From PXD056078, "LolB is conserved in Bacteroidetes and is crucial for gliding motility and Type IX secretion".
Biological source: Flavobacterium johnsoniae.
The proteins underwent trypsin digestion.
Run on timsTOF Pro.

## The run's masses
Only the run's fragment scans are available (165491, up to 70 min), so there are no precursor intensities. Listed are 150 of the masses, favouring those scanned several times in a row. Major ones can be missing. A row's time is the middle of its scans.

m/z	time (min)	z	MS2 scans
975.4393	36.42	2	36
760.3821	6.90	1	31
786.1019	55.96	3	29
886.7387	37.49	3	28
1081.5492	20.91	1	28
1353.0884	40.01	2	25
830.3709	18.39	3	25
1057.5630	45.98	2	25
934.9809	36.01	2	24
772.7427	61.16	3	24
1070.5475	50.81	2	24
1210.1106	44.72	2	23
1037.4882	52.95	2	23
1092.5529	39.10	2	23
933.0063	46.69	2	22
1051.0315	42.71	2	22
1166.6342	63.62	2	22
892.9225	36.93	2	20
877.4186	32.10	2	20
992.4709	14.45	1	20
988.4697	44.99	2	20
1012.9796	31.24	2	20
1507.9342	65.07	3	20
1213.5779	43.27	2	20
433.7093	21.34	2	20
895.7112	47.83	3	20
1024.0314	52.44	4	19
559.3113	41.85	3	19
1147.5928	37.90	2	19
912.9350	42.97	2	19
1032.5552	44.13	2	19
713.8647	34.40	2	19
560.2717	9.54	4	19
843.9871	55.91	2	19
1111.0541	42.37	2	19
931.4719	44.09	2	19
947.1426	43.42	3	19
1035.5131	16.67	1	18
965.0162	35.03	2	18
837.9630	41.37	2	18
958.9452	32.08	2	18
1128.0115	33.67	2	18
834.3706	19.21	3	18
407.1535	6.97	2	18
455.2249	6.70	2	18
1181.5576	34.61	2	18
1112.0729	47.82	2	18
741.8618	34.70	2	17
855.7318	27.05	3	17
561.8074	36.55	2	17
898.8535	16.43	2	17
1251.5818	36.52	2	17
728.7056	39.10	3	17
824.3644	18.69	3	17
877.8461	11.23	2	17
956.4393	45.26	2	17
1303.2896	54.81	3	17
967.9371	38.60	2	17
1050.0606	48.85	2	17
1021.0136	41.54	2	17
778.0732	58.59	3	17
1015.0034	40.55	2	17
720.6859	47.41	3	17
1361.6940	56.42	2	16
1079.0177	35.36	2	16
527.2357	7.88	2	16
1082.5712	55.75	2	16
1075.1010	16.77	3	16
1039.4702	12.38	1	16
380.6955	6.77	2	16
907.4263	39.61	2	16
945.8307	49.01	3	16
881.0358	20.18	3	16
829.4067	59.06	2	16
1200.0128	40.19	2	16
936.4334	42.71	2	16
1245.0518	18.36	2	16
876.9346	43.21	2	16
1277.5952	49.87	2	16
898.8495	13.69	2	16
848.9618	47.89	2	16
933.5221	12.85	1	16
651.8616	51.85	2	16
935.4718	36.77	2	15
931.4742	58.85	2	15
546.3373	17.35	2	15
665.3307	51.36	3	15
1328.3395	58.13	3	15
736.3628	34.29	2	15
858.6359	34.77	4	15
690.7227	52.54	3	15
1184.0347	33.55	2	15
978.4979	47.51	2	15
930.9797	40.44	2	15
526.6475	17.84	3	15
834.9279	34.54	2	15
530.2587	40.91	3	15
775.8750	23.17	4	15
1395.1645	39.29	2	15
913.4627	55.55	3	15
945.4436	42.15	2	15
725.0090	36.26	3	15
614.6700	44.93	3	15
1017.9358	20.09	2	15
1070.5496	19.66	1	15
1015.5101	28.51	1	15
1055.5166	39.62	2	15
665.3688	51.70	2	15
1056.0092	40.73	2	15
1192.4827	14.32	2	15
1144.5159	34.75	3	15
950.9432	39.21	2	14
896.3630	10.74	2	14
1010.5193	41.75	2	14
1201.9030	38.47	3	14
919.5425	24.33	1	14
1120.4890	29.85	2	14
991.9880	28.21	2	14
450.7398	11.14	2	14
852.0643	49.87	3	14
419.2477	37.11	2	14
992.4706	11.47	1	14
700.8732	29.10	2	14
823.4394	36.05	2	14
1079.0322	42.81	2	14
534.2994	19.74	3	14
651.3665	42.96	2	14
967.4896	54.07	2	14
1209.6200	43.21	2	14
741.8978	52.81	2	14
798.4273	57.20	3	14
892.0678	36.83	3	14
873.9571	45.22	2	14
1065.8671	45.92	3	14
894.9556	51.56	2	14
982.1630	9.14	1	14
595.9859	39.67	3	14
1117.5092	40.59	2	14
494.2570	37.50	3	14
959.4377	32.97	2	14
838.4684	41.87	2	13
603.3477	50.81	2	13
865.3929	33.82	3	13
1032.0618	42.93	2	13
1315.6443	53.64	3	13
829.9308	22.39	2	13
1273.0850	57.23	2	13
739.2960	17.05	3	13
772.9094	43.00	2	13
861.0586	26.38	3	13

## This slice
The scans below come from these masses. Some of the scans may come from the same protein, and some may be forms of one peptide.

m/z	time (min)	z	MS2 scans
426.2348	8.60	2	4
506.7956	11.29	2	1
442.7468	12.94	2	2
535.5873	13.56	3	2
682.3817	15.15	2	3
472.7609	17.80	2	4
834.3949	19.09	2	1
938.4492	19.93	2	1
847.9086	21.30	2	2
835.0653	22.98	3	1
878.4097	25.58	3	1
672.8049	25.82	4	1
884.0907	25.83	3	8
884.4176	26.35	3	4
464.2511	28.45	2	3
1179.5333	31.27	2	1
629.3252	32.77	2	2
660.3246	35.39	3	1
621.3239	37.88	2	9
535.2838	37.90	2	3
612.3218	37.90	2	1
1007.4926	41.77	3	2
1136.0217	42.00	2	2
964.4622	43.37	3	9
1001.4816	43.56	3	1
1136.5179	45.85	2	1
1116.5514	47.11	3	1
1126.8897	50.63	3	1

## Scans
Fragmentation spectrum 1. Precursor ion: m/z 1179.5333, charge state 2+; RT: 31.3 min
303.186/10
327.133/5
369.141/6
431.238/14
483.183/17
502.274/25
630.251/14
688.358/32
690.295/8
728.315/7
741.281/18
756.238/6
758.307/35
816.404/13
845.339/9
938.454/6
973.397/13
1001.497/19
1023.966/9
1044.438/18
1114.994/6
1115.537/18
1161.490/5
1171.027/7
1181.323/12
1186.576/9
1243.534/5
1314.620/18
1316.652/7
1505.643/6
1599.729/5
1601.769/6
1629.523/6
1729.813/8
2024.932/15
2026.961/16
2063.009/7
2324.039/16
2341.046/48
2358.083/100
Top candidate: (-17.03)-QDAANFQSQAQANGQQWAQQR
Confidence in the match: almost certain, 99%
Alternative assignments: none in contention
Fragment matches: 369.141 -> b4 | 431.238 -> y3 | 483.183 -> b5 | 502.274 -> y4 | 630.251 -> b6 | 688.358 -> y5 | 741.281 -> b7-NH3 | 758.307 -> b7 | 816.404 -> y6 | 845.339 -> b8 | 938.454 -> y16^2 | 973.397 -> b9 | 1001.497 -> y8 | 1044.438 -> b10 | 1114.994 -> y20-H2O^2 | 1115.537 -> y9 | 1171.027 -> prec-NH3^2 | 1186.576 -> y10 | 1243.534 -> b12 | 1314.620 -> y11

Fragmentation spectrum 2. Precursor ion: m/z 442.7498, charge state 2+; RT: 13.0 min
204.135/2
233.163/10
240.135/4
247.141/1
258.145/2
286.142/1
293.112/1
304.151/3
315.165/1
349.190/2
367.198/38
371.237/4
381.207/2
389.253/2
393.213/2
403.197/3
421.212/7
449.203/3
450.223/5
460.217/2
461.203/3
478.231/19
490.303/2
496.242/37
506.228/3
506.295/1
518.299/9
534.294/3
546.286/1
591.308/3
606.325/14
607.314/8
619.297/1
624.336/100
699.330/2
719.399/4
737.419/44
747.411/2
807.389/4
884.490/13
Top candidate: FIKEYGK
Confidence in the match: almost certain, 99%
Alternative assignments: none in contention
Fragment matches: 204.135 -> y2 | 233.163 -> a2 | 240.135 -> internal-KE-H2O | 258.145 -> internal-KE | 293.112 -> internal-EY | 349.190 -> y3-H2O | 367.198 -> y3 | 389.253 -> b3 | 403.197 -> internal-KEY-H2O | 421.212 -> internal-KEY | 478.231 -> y4-H2O | 490.303 -> a4 | 496.242 -> y4 | 518.299 -> b4 | 534.294 -> internal-IKEY | 606.325 -> y5-H2O | 607.314 -> y5-NH3 | 624.336 -> y5 | 737.419 -> y6 | 884.490 -> prec

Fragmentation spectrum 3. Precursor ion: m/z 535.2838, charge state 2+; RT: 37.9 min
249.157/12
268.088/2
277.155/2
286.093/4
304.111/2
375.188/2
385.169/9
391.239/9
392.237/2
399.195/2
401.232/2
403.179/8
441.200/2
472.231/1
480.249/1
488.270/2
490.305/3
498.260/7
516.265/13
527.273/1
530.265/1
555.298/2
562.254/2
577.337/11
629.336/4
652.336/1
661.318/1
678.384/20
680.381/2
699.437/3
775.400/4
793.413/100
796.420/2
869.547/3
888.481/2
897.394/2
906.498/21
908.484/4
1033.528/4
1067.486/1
Top candidate: YIDTSVLMK
Confidence in the match: almost certain, 99%
Alternative assignments: none in contention
Fragment matches: 249.157 -> a2 | 277.155 -> b2 | 391.239 -> y3 | 490.305 -> y4 | 562.254 -> b5-H2O | 577.337 -> y5 | 661.318 -> b6-H2O | 678.384 -> y6 | 775.400 -> y7-H2O | 793.413 -> y7 | 888.481 -> y8-H2O | 906.498 -> y8

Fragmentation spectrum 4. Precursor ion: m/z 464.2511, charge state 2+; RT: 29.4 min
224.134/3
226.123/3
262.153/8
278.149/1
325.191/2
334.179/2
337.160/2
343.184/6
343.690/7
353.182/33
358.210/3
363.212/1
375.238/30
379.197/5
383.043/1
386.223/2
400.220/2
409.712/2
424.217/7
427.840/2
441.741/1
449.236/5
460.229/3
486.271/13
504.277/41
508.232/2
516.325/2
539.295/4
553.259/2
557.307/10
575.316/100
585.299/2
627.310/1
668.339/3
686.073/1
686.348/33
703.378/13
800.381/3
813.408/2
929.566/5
Top candidate: (-17.03)-QLQAEISR
Confidence in the match: almost certain, 99%
Alternative assignments: none in contention
Fragment matches: 262.153 -> y2 | 325.191 -> a3 | 343.184 -> y6-H2O^2 | 353.182 -> b3 | 358.210 -> y3-NH3 | 375.238 -> y3 | 400.220 -> y7-NH3^2 | 424.217 -> b4 | 486.271 -> y4-H2O | 504.277 -> y4 | 553.259 -> b5 | 557.307 -> y5-H2O | 575.316 -> y5 | 686.348 -> y6-NH3 | 703.378 -> y6

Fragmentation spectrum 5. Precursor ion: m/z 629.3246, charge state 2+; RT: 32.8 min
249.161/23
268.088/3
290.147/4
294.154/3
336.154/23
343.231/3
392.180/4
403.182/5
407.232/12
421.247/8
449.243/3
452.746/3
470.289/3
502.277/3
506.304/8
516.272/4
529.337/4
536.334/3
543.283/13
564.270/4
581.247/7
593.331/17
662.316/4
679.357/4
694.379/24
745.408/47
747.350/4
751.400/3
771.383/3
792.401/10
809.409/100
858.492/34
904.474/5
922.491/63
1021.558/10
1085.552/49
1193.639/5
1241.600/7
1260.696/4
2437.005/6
Top candidate: TAYIDTSVLM(+15.99)K
Confidence in the match: almost certain, 99%
Alternative assignments: none in contention
Fragment matches: 294.154 -> y2 | 336.154 -> b3 | 392.180 -> internal-YID | 403.182 -> internal-DTSV | 407.232 -> y3 | 421.247 -> a4 | 449.243 -> b4 | 452.746 -> y8-H2O^2 | 506.304 -> y4 | 529.337 -> y5-CH4SO | 543.283 -> y9^2 | 564.270 -> b5 | 593.331 -> y5 | 694.379 -> y6 | 745.408 -> y7-CH4SO | 809.409 -> y7 | 858.492 -> y8-CH4SO | 904.474 -> y8-H2O | 922.491 -> y8 | 1021.558 -> y9-CH4SO | 1085.552 -> y9

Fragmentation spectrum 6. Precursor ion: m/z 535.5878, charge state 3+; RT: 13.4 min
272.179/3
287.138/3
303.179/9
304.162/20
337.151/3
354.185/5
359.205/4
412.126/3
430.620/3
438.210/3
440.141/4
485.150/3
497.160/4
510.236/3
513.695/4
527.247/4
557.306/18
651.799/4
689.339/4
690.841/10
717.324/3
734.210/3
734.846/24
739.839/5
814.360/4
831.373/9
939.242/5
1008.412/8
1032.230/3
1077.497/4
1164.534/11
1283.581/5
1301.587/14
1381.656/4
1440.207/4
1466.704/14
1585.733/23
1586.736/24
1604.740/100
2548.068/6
Top candidate: none found

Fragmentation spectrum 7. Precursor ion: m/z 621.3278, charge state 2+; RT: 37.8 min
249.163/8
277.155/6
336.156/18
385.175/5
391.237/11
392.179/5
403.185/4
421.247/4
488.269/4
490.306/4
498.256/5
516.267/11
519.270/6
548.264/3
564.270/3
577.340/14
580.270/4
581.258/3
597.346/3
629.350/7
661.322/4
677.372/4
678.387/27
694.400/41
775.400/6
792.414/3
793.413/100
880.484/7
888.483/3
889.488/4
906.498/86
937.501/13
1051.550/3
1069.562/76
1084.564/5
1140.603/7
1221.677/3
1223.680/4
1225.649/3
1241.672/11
Relative to scan 5, this peptide measures about 15.99 Da lighter. Shared peaks include scan 5's b3 and b5. Moved by the same mass: scan 5's y3 to 391.237, y4 to 490.306, y5 to 577.340, y6 to 678.387, y7 to 793.413.
Top candidate: TAYIDTSVLMK
Confidence in the match: almost certain, 99%
Alternative assignments: none in contention
Fragment matches: 277.155 -> internal-YI | 336.156 -> b3 | 391.237 -> y3 | 403.185 -> internal-DTSV | 490.306 -> y4 | 564.270 -> b5 | 577.340 -> y5 | 678.387 -> y6 | 775.400 -> y7-H2O | 793.413 -> y7 | 888.483 -> y8-H2O | 906.498 -> y8 | 1051.550 -> y9-H2O | 1069.562 -> y9 | 1140.603 -> y10
Apparently also in the isolation window: GVFGWPAIHTR [z=2] - 597.346 -> y5 | 694.400 -> y6 | 880.484 -> y7 | 937.501 -> y8 | 1084.564 -> y9

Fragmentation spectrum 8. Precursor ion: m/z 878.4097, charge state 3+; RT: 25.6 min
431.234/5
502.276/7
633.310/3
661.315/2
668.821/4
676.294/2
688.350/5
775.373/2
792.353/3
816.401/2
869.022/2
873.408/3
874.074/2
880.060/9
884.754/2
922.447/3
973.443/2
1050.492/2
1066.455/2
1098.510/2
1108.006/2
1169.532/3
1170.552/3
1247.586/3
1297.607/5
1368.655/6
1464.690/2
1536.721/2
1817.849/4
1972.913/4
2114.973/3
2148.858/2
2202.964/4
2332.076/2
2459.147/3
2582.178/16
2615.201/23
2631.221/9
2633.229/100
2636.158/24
Top candidate: FKQDAANFQSQAQAN(-17.03)GQQWAQQR
Confidence in the match: about even, 45%
Alternative assignments: FKQDAANFQSQAQANGQ(-17.03)QWAQQR, less likely, 20%
The peaks do not settle the modification site.
Fragment matches (top candidate): 431.234 -> y3 | 502.276 -> y4 | 633.310 -> b11^2 | 668.821 -> b12^2 | 688.350 -> y5 | 775.373 -> b7 | 816.401 -> y6 | 922.447 -> b8 | 973.443 -> b18^2 | 1050.492 -> b9 | 1098.510 -> y9 | 1169.532 -> y10 | 1170.552 -> y21-H2O^2 | 1247.586 -> b11-H2O | 1297.607 -> y11 | 1368.655 -> y12 | 1464.690 -> b13 | 1817.849 -> b17 | 1972.913 -> y17 | 2114.973 -> y19 | 2202.964 -> b20 | 2459.147 -> b22 | 2633.229 -> prec

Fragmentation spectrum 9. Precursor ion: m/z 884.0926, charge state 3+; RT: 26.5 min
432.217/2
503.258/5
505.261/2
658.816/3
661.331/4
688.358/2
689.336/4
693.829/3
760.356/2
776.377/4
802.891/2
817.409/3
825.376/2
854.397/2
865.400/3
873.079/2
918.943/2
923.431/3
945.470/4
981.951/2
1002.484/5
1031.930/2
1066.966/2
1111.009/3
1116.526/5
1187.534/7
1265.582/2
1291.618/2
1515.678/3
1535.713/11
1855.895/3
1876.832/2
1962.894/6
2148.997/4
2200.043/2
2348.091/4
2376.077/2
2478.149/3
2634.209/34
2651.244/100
Relative to scan 1, the neutral mass is about 292.20 Da heavier. The peaks in common include that scan's y5. Shifted by that mass: scan 1's b4 to 661.331 (b6 here), b9 to 1265.582 (b11 here), b12 to 1535.713 (b14 here).
Top candidate: FKQDAANFQSQAQANGQQWAQQR
Confidence in the match: highly likely, 90%
Alternative assignments: none in contention
Fragment matches: 661.331 -> b6 | 688.358 -> y5 | 825.376 -> b15^2 | 981.951 -> b18^2 | 1265.582 -> b11 | 1535.713 -> b14 | 1962.894 -> b18 | 2148.997 -> b19 | 2348.091 -> b21

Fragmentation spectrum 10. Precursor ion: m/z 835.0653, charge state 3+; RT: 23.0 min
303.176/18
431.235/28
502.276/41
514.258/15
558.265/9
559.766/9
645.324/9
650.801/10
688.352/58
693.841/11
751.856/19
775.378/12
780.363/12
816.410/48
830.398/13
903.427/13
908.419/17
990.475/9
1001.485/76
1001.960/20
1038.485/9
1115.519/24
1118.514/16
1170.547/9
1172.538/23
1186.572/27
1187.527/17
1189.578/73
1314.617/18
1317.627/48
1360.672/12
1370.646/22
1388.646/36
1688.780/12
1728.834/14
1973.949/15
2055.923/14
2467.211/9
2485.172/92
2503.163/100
Against scan 9, this peptide measures about 147.08 Da lighter. Recurring here: that scan's y5. Moved by the same mass, divided by the ion's charge: that scan's b6 to 514.258 (b5 here), b11 to 1118.514 (b10 here), b14 to 1388.646 (b13 here), b18^2 to 908.419 (b17^2 here).
Top candidate: KQDAANFQSQAQANGQQWAQQR
Confidence in the match: almost certain, 99%
Alternative assignments: none in contention
Fragment matches: 303.176 -> y2 | 431.235 -> y3 | 502.276 -> y4 | 514.258 -> b5 | 558.265 -> y9^2 | 559.766 -> b10^2 | 650.801 -> b12-NH3^2 | 688.352 -> y5 | 751.856 -> b14^2 | 775.378 -> b7 | 780.363 -> b15^2 | 816.410 -> y6 | 903.427 -> b8 | 908.419 -> b17^2 | 990.475 -> b9 | 1001.485 -> y8 | 1115.519 -> y9 | 1118.514 -> b10 | 1172.538 -> b11-NH3 | 1186.572 -> y10 | 1189.578 -> b11 | 1314.617 -> y11 | 1317.627 -> b12 | 1370.646 -> b13-H2O | 1388.646 -> b13 | 1728.834 -> y15 | 2055.923 -> b19-NH3 | 2503.163 -> prec

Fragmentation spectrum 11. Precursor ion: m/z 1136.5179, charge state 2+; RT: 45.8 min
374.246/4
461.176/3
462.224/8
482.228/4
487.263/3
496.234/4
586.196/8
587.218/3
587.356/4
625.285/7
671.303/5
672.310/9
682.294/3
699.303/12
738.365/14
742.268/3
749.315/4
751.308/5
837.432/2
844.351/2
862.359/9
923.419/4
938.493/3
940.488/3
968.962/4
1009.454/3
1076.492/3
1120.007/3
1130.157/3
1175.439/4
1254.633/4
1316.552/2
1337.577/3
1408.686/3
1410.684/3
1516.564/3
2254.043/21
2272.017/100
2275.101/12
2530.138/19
Top candidate: N(+0.98)GYSYIYGTGDAATVLYAEDK
Confidence in the match: highly likely, 85%
Alternative assignments: none in contention
Fragment matches: 462.224 -> y4 | 625.285 -> y5 | 671.303 -> a6 | 699.303 -> b6 | 738.365 -> y6 | 837.432 -> y7 | 844.351 -> b7-H2O | 862.359 -> b7 | 938.493 -> y8 | 968.962 -> y18^2 | 1175.439 -> b11-NH3 | 1316.552 -> b13-H2O | 1410.684 -> y14

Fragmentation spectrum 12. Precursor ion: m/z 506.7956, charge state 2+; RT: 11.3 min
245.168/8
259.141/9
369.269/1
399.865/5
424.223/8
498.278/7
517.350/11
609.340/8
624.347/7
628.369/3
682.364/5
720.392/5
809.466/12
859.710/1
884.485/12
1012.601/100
Top candidate: KFIKEYGK
Confidence in the match: almost certain, 98%
Alternative assignments: none in contention
Fragment matches: 259.141 -> b2-NH3 | 498.278 -> prec-NH3^2 | 517.350 -> b4 | 624.347 -> y5 | 720.392 -> y6-NH3 | 809.466 -> b6 | 884.485 -> y7

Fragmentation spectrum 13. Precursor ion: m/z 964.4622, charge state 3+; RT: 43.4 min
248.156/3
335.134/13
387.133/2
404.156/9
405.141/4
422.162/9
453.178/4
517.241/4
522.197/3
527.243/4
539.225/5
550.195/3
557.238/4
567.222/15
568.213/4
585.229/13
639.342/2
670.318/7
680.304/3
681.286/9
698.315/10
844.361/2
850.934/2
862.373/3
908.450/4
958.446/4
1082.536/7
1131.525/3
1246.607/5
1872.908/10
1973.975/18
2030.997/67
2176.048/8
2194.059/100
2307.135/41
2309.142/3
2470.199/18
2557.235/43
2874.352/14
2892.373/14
Top candidate: NGYSYIYGTGDAATVLYAEDKYDITK
Confidence in the match: highly likely, 90%
Alternative assignments: none in contention
Fragment matches: 248.156 -> y2 | 335.134 -> b3 | 404.156 -> b4-H2O | 405.141 -> b4-NH3 | 422.162 -> b4 | 557.238 -> a5 | 567.222 -> b5-H2O | 568.213 -> b5-NH3 | 585.229 -> b5 | 639.342 -> y5 | 670.318 -> a6 | 680.304 -> b6-H2O | 681.286 -> b6-NH3 | 698.315 -> b6 | 844.361 -> b7-NH3 | 850.934 -> y15^2 | 908.450 -> y16^2 | 958.446 -> prec-H2O^3 | 1082.536 -> y9 | 1872.908 -> y17 | 1973.975 -> y18 | 2030.997 -> y19 | 2176.048 -> y20-H2O | 2194.059 -> y20 | 2307.135 -> y21 | 2470.199 -> y22 | 2557.235 -> y23

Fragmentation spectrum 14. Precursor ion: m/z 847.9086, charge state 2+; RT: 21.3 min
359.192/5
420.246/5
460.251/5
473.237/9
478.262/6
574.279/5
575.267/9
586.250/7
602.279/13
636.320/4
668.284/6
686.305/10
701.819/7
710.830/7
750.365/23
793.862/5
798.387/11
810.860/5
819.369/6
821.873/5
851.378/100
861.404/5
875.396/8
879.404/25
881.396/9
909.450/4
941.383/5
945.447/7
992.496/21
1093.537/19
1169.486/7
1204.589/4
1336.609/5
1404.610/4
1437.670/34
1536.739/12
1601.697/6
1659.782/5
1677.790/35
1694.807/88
Top candidate: SAVTNETLENTDSSVK
Confidence in the match: almost certain, 99%
Alternative assignments: none in contention
Fragment matches: 359.192 -> b4 | 420.246 -> y4 | 473.237 -> b5 | 574.279 -> a6 | 602.279 -> b6 | 636.320 -> y6 | 686.305 -> b7-NH3 | 710.830 -> y13-NH3^2 | 750.365 -> y7 | 861.404 -> y8-H2O | 879.404 -> y8 | 945.447 -> b9 | 992.496 -> y9 | 1093.537 -> y10 | 1336.609 -> y12 | 1437.670 -> y13 | 1536.739 -> y14 | 1694.807 -> prec

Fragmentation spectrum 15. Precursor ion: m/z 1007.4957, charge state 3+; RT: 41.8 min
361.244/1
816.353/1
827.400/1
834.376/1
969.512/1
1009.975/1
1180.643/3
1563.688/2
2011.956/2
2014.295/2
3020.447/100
Top candidate: KN(+0.98)GYSYIYGTGDAATVLYAEDKYDITK
Confidence in the match: about even, 50%
Alternative assignments: none in contention
Fragment matches: 361.244 -> y3 | 827.400 -> b7 | 1563.688 -> b15 | 3020.447 -> prec

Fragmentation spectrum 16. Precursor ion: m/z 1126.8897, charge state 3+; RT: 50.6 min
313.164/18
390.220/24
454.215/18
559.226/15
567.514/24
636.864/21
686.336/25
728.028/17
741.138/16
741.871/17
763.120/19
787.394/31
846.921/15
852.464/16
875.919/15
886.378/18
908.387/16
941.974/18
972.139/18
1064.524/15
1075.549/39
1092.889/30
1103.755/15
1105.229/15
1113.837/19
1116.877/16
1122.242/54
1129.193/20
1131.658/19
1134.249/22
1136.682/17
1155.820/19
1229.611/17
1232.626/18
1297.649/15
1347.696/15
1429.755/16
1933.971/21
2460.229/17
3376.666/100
Top candidate: EQQLGYAQQALSQQLQQESGVEMDSLVSGVK
Confidence in the match: less likely, 30%
Alternative assignments: FFC(+57.02)NLRPEVDITKDFTAYVQFSYFDKK, less likely, 10%
Different peptides fit this precursor.
Fragment matches (top candidate): 846.921 -> y16^2 | 1064.524 -> y10 | 1933.971 -> y18

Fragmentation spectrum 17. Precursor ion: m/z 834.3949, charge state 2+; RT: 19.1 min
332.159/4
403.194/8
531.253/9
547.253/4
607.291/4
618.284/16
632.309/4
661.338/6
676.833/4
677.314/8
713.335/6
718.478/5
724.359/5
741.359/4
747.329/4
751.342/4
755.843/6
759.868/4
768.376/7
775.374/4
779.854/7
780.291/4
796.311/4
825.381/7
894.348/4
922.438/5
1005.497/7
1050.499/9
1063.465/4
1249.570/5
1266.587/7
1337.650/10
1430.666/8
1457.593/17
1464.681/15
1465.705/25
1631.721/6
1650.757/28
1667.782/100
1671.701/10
Top candidate: FKQDAANFQSQAQAN
Confidence in the match: almost certain, 99%
Alternative assignments: none in contention
Fragment matches: 332.159 -> y3 | 403.194 -> y4 | 531.253 -> y5 | 618.284 -> y6 | 661.338 -> b6 | 768.376 -> b14^2 | 775.374 -> b7 | 825.381 -> prec-H2O^2 | 922.438 -> b8 | 1050.499 -> b9 | 1464.681 -> b13 | 1667.782 -> prec

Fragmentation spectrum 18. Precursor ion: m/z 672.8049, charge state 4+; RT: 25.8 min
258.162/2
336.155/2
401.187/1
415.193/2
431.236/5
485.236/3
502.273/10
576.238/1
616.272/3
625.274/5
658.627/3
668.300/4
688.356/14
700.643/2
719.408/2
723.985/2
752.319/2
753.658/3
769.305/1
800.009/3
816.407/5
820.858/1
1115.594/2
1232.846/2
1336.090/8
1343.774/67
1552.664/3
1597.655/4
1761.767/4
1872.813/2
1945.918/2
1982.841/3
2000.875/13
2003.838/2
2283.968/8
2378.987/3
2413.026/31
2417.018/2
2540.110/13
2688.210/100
Top candidate: FKQDAANFQSQAQANGQQWAQQR + a calcium ion in place of two protons (+37.947 Da) (site open)
Confidence in the match: about even, 40%
Alternative assignments: none in contention
Fragment matches: 258.162 -> b2-H2O | 415.193 -> internal-QSQA | 431.236 -> y3 | 502.273 -> y4 | 668.300 -> prec-H2O^4 | 688.356 -> y5 | 816.407 -> y6 | 1872.813 -> b17 | 1982.841 -> b18-H2O | 2000.875 -> b18 | 2413.026 -> y21 | 2688.210 -> prec

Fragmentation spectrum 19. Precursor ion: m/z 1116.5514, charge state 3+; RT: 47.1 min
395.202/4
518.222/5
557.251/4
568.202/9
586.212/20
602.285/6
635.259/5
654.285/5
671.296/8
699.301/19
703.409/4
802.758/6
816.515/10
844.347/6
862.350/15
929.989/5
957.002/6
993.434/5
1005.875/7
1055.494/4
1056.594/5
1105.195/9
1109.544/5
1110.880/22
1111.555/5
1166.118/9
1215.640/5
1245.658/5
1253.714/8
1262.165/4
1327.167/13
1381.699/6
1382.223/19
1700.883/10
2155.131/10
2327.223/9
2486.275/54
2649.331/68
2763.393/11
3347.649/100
Compared with scan 11, this peptide measures about 1075.61 Da heavier. Shared peaks include scan 11's b6 and b7. Moved by the same mass: scan 11's y5 to 1700.883 (y14 here), y14 to 2486.275 (y23 here).
Top candidate: N(+0.98)GYSYIYGTGDAATVLYAEDKYDITKEVVK
Confidence in the match: about even, 55%
Alternative assignments: none in contention
Fragment matches: 568.202 -> b5-H2O | 586.212 -> b5 | 671.296 -> a6 | 699.301 -> b6 | 816.515 -> y7 | 844.347 -> b7-H2O | 862.350 -> b7 | 957.002 -> y16^2 | 1110.880 -> prec-NH3^3 | 1381.699 -> y25^2 | 1700.883 -> y14 | 2486.275 -> y23 | 2649.331 -> y24

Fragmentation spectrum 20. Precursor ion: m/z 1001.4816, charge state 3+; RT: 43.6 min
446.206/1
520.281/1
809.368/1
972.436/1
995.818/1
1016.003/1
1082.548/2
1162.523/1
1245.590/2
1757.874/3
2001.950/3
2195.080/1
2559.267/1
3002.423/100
Top candidate: KN(-17.03)GYSYIYGTGDAATVLYAEDKYDITK
Confidence in the match: less likely, 35%
Alternative assignments: none in contention
Fragment matches: 446.206 -> b4 | 809.368 -> b7 | 972.436 -> b8 | 995.818 -> prec-NH3^3 | 1016.003 -> y19^2 | 1082.548 -> y9 | 1245.590 -> y10 | 3002.423 -> prec

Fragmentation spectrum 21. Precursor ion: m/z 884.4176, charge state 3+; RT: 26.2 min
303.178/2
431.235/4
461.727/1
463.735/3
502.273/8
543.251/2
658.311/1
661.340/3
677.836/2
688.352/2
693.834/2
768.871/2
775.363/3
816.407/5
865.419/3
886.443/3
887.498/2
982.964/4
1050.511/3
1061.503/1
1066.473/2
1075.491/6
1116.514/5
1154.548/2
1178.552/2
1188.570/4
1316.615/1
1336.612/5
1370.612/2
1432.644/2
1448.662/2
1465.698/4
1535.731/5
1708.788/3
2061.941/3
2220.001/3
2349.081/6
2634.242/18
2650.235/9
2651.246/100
Relative to scan 9, this peptide measures about 0.98 Da heavier. Shared peaks include that scan's b6, b14 and y5. Shifted by that mass: scan 9's b21 to 2349.081.
Top candidate: FKQDAANFQSQAQAN(+0.98)GQQWAQQR
Confidence in the match: more likely than not, 80%
Alternative assignments: FKQDAANFQSQAQANGQ(+0.98)QWAQQR, less likely, 15%
The peaks do not settle the modification site.
Fragment matches (top candidate): 303.178 -> y2 | 431.235 -> y3 | 461.727 -> b8^2 | 502.273 -> y4 | 658.311 -> y11^2 | 661.340 -> b6 | 688.352 -> y5 | 693.834 -> y12^2 | 775.363 -> b7 | 816.407 -> y6 | 865.419 -> y15^2 | 1050.511 -> b9 | 1066.473 -> b19-H2O^2 | 1075.491 -> b19^2 | 1116.514 -> y9 | 1336.612 -> b12 | 1535.731 -> b14 | 2061.941 -> y18 | 2349.081 -> b21 | 2651.246 -> prec

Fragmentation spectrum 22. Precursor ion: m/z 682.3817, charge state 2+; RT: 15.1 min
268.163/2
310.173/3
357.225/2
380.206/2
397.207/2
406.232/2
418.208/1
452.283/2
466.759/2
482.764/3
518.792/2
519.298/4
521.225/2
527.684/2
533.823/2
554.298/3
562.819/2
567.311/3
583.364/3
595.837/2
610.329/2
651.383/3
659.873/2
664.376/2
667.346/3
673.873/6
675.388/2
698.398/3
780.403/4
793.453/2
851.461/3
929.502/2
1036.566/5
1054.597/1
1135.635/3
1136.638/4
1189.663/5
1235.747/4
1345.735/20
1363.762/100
Top candidate: EVVK(+57.02)ALNDKYK
Confidence in the match: more likely than not, 75%
Alternative assignments: none in contention
Fragment matches: 310.173 -> y2 | 406.232 -> b7^2 | 518.792 -> y8^2 | 567.311 -> b5-NH3 | 667.346 -> y5 | 673.873 -> prec-NH3^2 | 793.453 -> b7-H2O | 851.461 -> y7 | 1036.566 -> y8 | 1054.597 -> b9 | 1135.635 -> y9 | 1136.638 -> y9 M+1

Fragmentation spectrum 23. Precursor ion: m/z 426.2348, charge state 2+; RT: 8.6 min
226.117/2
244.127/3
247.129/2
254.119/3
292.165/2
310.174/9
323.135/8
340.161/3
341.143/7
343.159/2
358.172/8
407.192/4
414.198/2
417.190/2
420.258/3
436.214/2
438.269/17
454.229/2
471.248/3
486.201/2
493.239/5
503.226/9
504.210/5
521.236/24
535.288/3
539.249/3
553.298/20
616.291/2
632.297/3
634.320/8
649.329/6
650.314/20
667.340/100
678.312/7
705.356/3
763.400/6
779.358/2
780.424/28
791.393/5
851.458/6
Top candidate: ALNDKYK
Confidence in the match: almost certain, 99%
Alternative assignments: none in contention
Fragment matches: 244.127 -> internal-DK | 292.165 -> y2-H2O | 310.174 -> y2 | 343.159 -> internal-LND | 358.172 -> internal-NDK | 407.192 -> internal-DKY | 414.198 -> b4 | 420.258 -> y3-H2O | 438.269 -> y3 | 521.236 -> internal-NDKY | 535.288 -> y4-H2O | 553.298 -> y4 | 649.329 -> y5-H2O | 650.314 -> y5-NH3 | 667.340 -> y5 | 705.356 -> b6 | 763.400 -> y6-NH3 | 780.424 -> y6 | 851.458 -> prec

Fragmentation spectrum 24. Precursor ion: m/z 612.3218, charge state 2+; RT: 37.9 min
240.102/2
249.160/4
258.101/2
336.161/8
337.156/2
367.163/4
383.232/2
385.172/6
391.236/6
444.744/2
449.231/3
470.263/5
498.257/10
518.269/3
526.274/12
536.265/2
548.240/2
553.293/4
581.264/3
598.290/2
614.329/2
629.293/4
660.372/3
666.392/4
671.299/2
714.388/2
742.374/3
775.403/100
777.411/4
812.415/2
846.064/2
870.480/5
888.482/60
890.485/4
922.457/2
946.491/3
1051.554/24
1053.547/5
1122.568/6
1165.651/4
Relative to scan 7, this peptide measures about 18.01 Da lighter. The peaks in common include scan 7's b3 and y3. Moved by the same mass: scan 7's y6 to 660.372, y7 to 775.403, y8 to 888.482, y9 to 1051.554, y10 to 1122.568.
Top candidate: TAYIDT(-18.01)SVLMK
Confidence in the match: about even, 60%
Alternative assignments: TAYID(-18.01)TSVLMK, less likely, 15%; TAYIDTS(-18.01)VLMK, less likely, 10%
The peaks do not settle the modification site.
Fragment matches (top candidate): 336.161 -> b3 | 385.172 -> internal-DT(-18.01)SV | 391.236 -> y3 | 444.744 -> y8^2 | 449.231 -> b4 | 526.274 -> y9^2 | 553.293 -> y10-NH3^2 | 629.293 -> b6-H2O | 660.372 -> y6 | 775.403 -> y7 | 870.480 -> y8-H2O | 888.482 -> y8 | 946.491 -> b9 | 1051.554 -> y9 | 1122.568 -> y10

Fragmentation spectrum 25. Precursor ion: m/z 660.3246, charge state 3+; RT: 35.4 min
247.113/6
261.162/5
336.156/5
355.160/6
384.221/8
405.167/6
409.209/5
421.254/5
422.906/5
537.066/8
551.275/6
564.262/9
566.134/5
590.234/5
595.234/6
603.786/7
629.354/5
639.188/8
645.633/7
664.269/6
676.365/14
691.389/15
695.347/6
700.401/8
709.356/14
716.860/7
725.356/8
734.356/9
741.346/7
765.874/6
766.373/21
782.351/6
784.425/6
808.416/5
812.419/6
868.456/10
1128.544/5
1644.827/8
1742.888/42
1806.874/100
Against scan 5, the neutral mass is about 721.32 Da heavier. The peaks in common include scan 5's b3 and b5. Shifted by that mass: scan 5's y3 to 1128.544 (y9 here), y9 to 1806.874 (y15 here).
Top candidate: TAYIDTSVLM(+15.99)KEYTEAK
Confidence in the match: highly likely, 90%
Alternative assignments: none in contention
Fragment matches: 336.156 -> b3 | 564.262 -> b5 | 765.874 -> y13^2 | 766.373 -> b13^2 | 868.456 -> y7 | 1128.544 -> y9 | 1742.888 -> y15-CH4SO | 1806.874 -> y15

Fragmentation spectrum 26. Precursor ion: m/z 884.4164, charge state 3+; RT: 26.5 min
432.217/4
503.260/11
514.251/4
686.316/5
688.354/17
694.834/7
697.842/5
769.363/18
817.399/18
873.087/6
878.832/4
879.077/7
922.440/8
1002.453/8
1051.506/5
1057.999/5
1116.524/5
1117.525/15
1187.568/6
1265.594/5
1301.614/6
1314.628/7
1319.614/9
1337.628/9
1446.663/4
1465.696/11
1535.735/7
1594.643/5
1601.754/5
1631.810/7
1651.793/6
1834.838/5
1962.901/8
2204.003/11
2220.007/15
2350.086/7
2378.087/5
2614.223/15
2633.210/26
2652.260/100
Top candidate: FKQDAANFQSQAQANGQQWAQQ(+0.98)R
Confidence in the match: less likely, 35%
Alternative assignments: FKQDAANFQSQAQANGQQWAQ(+0.98)QR, less likely, 30%; FKQDAANFQSQAQANGQQ(+0.98)WAQQR, less likely, 25%
The peaks do not settle the modification site.
Fragment matches (top candidate): 432.217 -> y3 | 503.260 -> y4 | 817.399 -> y6 | 922.440 -> b8 | 1057.999 -> y19-H2O^2 | 1116.524 -> y9 | 1187.568 -> y10 | 1265.594 -> b11 | 1319.614 -> b12-NH3 | 1446.663 -> b13-H2O | 1535.735 -> b14 | 1601.754 -> y14 | 1834.838 -> b17 | 1962.901 -> b18 | 2220.007 -> b20

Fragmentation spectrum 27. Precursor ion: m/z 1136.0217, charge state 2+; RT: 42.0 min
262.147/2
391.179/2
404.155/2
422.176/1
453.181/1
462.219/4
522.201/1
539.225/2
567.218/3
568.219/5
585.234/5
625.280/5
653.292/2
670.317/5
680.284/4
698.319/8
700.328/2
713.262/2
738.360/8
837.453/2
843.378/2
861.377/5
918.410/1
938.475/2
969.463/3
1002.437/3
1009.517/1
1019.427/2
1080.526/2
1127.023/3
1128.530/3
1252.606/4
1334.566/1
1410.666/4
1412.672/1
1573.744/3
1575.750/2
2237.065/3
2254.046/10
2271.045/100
Relative to scan 11, the neutral mass is about 0.99 Da lighter. Recurring here: that scan's y4, y5, y6, y8 and y14. Moved by the same mass: scan 11's b6 to 698.319, b7 to 861.377.
Top candidate: NGYSYIYGTGDAATVLYAEDK
Confidence in the match: almost certain, 99%
Alternative assignments: none in contention
Fragment matches: 391.179 -> y3 | 404.155 -> b4-H2O | 462.219 -> y4 | 567.218 -> b5-H2O | 585.234 -> b5 | 625.280 -> y5 | 670.317 -> a6 | 698.319 -> b6 | 738.360 -> y6 | 843.378 -> b7-H2O | 861.377 -> b7 | 918.410 -> b8 | 938.475 -> y8 | 1002.437 -> b9-NH3 | 1009.517 -> y9 | 1019.427 -> b9 | 1127.023 -> prec-H2O^2 | 1252.606 -> y12 | 1410.666 -> y14 | 1573.744 -> y15 | 2271.045 -> prec

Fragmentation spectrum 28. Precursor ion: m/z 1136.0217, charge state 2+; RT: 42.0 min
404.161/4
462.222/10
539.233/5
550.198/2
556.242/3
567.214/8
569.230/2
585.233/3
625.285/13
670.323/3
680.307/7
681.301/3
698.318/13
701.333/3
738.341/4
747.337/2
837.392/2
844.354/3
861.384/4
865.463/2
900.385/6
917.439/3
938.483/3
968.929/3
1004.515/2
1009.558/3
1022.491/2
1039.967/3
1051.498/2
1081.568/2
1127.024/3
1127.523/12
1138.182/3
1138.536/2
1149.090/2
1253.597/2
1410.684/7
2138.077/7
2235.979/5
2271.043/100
The same precursor as scan 27 and at about the same time. Recurring here: that scan's b5, b6, b7, y4, y5, y8 and y14.
Top candidate: NGYSYIYGTGDAATVLYAEDK
Confidence in the match: highly likely, 90%
Alternative assignments: none in contention
Fragment matches: 404.161 -> b4-H2O | 462.222 -> y4 | 585.233 -> b5 | 625.285 -> y5 | 670.323 -> a6 | 680.307 -> b6-H2O | 698.318 -> b6 | 844.354 -> b7-NH3 | 861.384 -> b7 | 900.385 -> b8-H2O | 938.483 -> y8 | 1127.024 -> prec-H2O^2 | 1127.523 -> prec-NH3^2 | 1410.684 -> y14 | 2271.043 -> prec

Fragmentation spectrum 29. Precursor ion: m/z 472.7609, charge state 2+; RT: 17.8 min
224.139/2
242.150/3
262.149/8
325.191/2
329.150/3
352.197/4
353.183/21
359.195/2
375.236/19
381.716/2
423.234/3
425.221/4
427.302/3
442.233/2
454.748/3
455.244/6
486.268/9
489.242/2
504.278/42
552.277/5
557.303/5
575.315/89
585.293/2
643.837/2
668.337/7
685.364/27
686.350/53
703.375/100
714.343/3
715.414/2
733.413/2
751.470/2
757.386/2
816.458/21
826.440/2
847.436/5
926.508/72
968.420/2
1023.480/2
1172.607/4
Compared with scan 4, the neutral mass is about 17.02 Da heavier. Recurring here: that scan's y2, y3, y4, y5 and y6.
Top candidate: QLQAEISR
Confidence in the match: almost certain, 99%
Alternative assignments: none in contention
Fragment matches: 224.139 -> b2-H2O | 242.150 -> b2 | 262.149 -> y2 | 353.183 -> b3-NH3 | 375.236 -> y3 | 423.234 -> b4-H2O | 442.233 -> internal-LQAE | 486.268 -> y4-H2O | 504.278 -> y4 | 552.277 -> b5-H2O | 557.303 -> y5-H2O | 575.315 -> y5 | 685.364 -> y6-H2O | 686.350 -> y6-NH3 | 703.375 -> y6 | 816.458 -> y7

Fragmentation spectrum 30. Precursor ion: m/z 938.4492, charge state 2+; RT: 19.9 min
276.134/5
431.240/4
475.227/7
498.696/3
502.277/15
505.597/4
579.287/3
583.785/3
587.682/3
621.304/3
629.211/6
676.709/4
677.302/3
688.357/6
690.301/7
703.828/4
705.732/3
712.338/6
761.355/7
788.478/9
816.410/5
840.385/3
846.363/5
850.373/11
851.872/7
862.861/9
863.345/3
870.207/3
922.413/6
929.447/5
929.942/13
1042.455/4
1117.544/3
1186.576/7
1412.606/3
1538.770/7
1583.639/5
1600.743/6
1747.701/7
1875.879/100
Against scan 10, the neutral mass is about 627.29 Da lighter. The peaks in common include that scan's y3, y4, y5, y6 and y10. Shifted by that mass: scan 10's b8 to 276.134 (b2 here), b13 to 761.355 (b7 here).
Top candidate: FQSQAQANGQQWAQQR
Confidence in the match: highly likely, 90%
Alternative assignments: none in contention
Fragment matches: 276.134 -> b2 | 431.240 -> y3 | 502.277 -> y4 | 688.357 -> y5 | 761.355 -> b7 | 816.410 -> y6 | 929.447 -> prec-H2O^2 | 929.942 -> prec-NH3^2 | 1042.455 -> b10-H2O | 1186.576 -> y10 | 1600.743 -> y14 | 1875.879 -> prec

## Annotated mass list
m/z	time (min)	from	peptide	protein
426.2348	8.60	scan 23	ALNDKYK	Periplasmic chaperone for outer membrane proteins Skp (A0A1M5RKK8)
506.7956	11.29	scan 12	KFIKEYGK	Periplasmic chaperone for outer membrane proteins Skp (A0A1M5RKK8)
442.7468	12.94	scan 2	FIKEYGK	Periplasmic chaperone for outer membrane proteins Skp (A0A1M5RKK8)
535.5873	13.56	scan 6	unknown	-
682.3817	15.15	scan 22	EVVK(+57.02)ALNDKYK (uncertain)	Periplasmic chaperone for outer membrane proteins Skp (A0A1M5RKK8), if the peptide is right
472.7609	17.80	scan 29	QLQAEISR	Periplasmic chaperone for outer membrane proteins Skp (A0A1M5RKK8)
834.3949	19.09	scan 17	FKQDAANFQSQAQAN	Periplasmic chaperone for outer membrane proteins Skp (A0A1M5RKK8)
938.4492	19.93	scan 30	FQSQAQANGQQWAQQR	Periplasmic chaperone for outer membrane proteins Skp (A0A1M5RKK8)
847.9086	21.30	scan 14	SAVTNETLENTDSSVK	Hypothetical lipoprotein (A5FJQ8)
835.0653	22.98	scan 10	KQDAANFQSQAQANGQQWAQQR	Periplasmic chaperone for outer membrane proteins Skp (A0A1M5RKK8)
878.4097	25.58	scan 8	FKQDAANFQSQAQAN(-17.03)GQQWAQQR (only a guess)	Periplasmic chaperone for outer membrane proteins Skp (A0A1M5RKK8), if the peptide is right
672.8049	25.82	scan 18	FKQDAANFQSQAQANGQQWAQQR + a calcium ion in place of two protons (+37.947 Da) (site open) (only a guess)	Periplasmic chaperone for outer membrane proteins Skp (A0A1M5RKK8), if the peptide is right
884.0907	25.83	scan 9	FKQDAANFQSQAQANGQQWAQQR	Periplasmic chaperone for outer membrane proteins Skp (A0A1M5RKK8)
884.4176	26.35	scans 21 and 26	FKQDAANFQSQAQAN(+0.98)GQQWAQQR (site uncertain)	Periplasmic chaperone for outer membrane proteins Skp (A0A1M5RKK8)
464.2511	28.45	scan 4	(-17.03)-QLQAEISR	Periplasmic chaperone for outer membrane proteins Skp (A0A1M5RKK8)
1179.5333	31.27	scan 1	(-17.03)-QDAANFQSQAQANGQQWAQQR	Periplasmic chaperone for outer membrane proteins Skp (A0A1M5RKK8)
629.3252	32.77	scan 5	TAYIDTSVLM(+15.99)K	Periplasmic chaperone for outer membrane proteins Skp (A0A1M5RKK8)
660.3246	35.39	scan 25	TAYIDTSVLM(+15.99)KEYTEAK	Periplasmic chaperone for outer membrane proteins Skp (A0A1M5RKK8)
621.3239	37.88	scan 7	TAYIDTSVLMK	Periplasmic chaperone for outer membrane proteins Skp (A0A1M5RKK8)
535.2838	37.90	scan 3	YIDTSVLMK	Periplasmic chaperone for outer membrane proteins Skp (A0A1M5RKK8)
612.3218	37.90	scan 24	TAYIDT(-18.01)SVLMK (site uncertain)	Periplasmic chaperone for outer membrane proteins Skp (A0A1M5RKK8)
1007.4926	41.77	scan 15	KN(+0.98)GYSYIYGTGDAATVLYAEDKYDITK (uncertain)	Periplasmic chaperone for outer membrane proteins Skp (A0A1M5RKK8), if the peptide is right
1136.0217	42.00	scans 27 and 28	NGYSYIYGTGDAATVLYAEDK	Periplasmic chaperone for outer membrane proteins Skp (A0A1M5RKK8)
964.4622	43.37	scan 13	NGYSYIYGTGDAATVLYAEDKYDITK	Periplasmic chaperone for outer membrane proteins Skp (A0A1M5RKK8)
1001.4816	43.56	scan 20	KN(-17.03)GYSYIYGTGDAATVLYAEDKYDITK (only a guess)	Periplasmic chaperone for outer membrane proteins Skp (A0A1M5RKK8), if the peptide is right
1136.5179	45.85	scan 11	N(+0.98)GYSYIYGTGDAATVLYAEDK	Periplasmic chaperone for outer membrane proteins Skp (A0A1M5RKK8)
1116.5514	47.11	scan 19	N(+0.98)GYSYIYGTGDAATVLYAEDKYDITKEVVK (uncertain)	Periplasmic chaperone for outer membrane proteins Skp (A0A1M5RKK8), if the peptide is right
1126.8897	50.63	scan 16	EQQLGYAQQALSQQLQQESGVEMDSLVSGVK (only a guess)	Periplasmic chaperone for outer membrane proteins Skp (A0A1M5RKK8), if the peptide is right

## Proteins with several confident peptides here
- Scans 1, 2, 3, 4, 5, 7, 9, 10, 11, 12, 13, 17, 21, 23, 24, 25, 26, 27, 28, 29 and 30: 14 peptides of Periplasmic chaperone for outer membrane proteins Skp (SAMN05444388_108179, A0A1M5RKK8). These scans cover residues 28-44, 60-90, 129-136, 138-163 and 168-174 of its 192 residues. Scans 8, 15, 16, 18, 19, 20 and 22 may belong here too.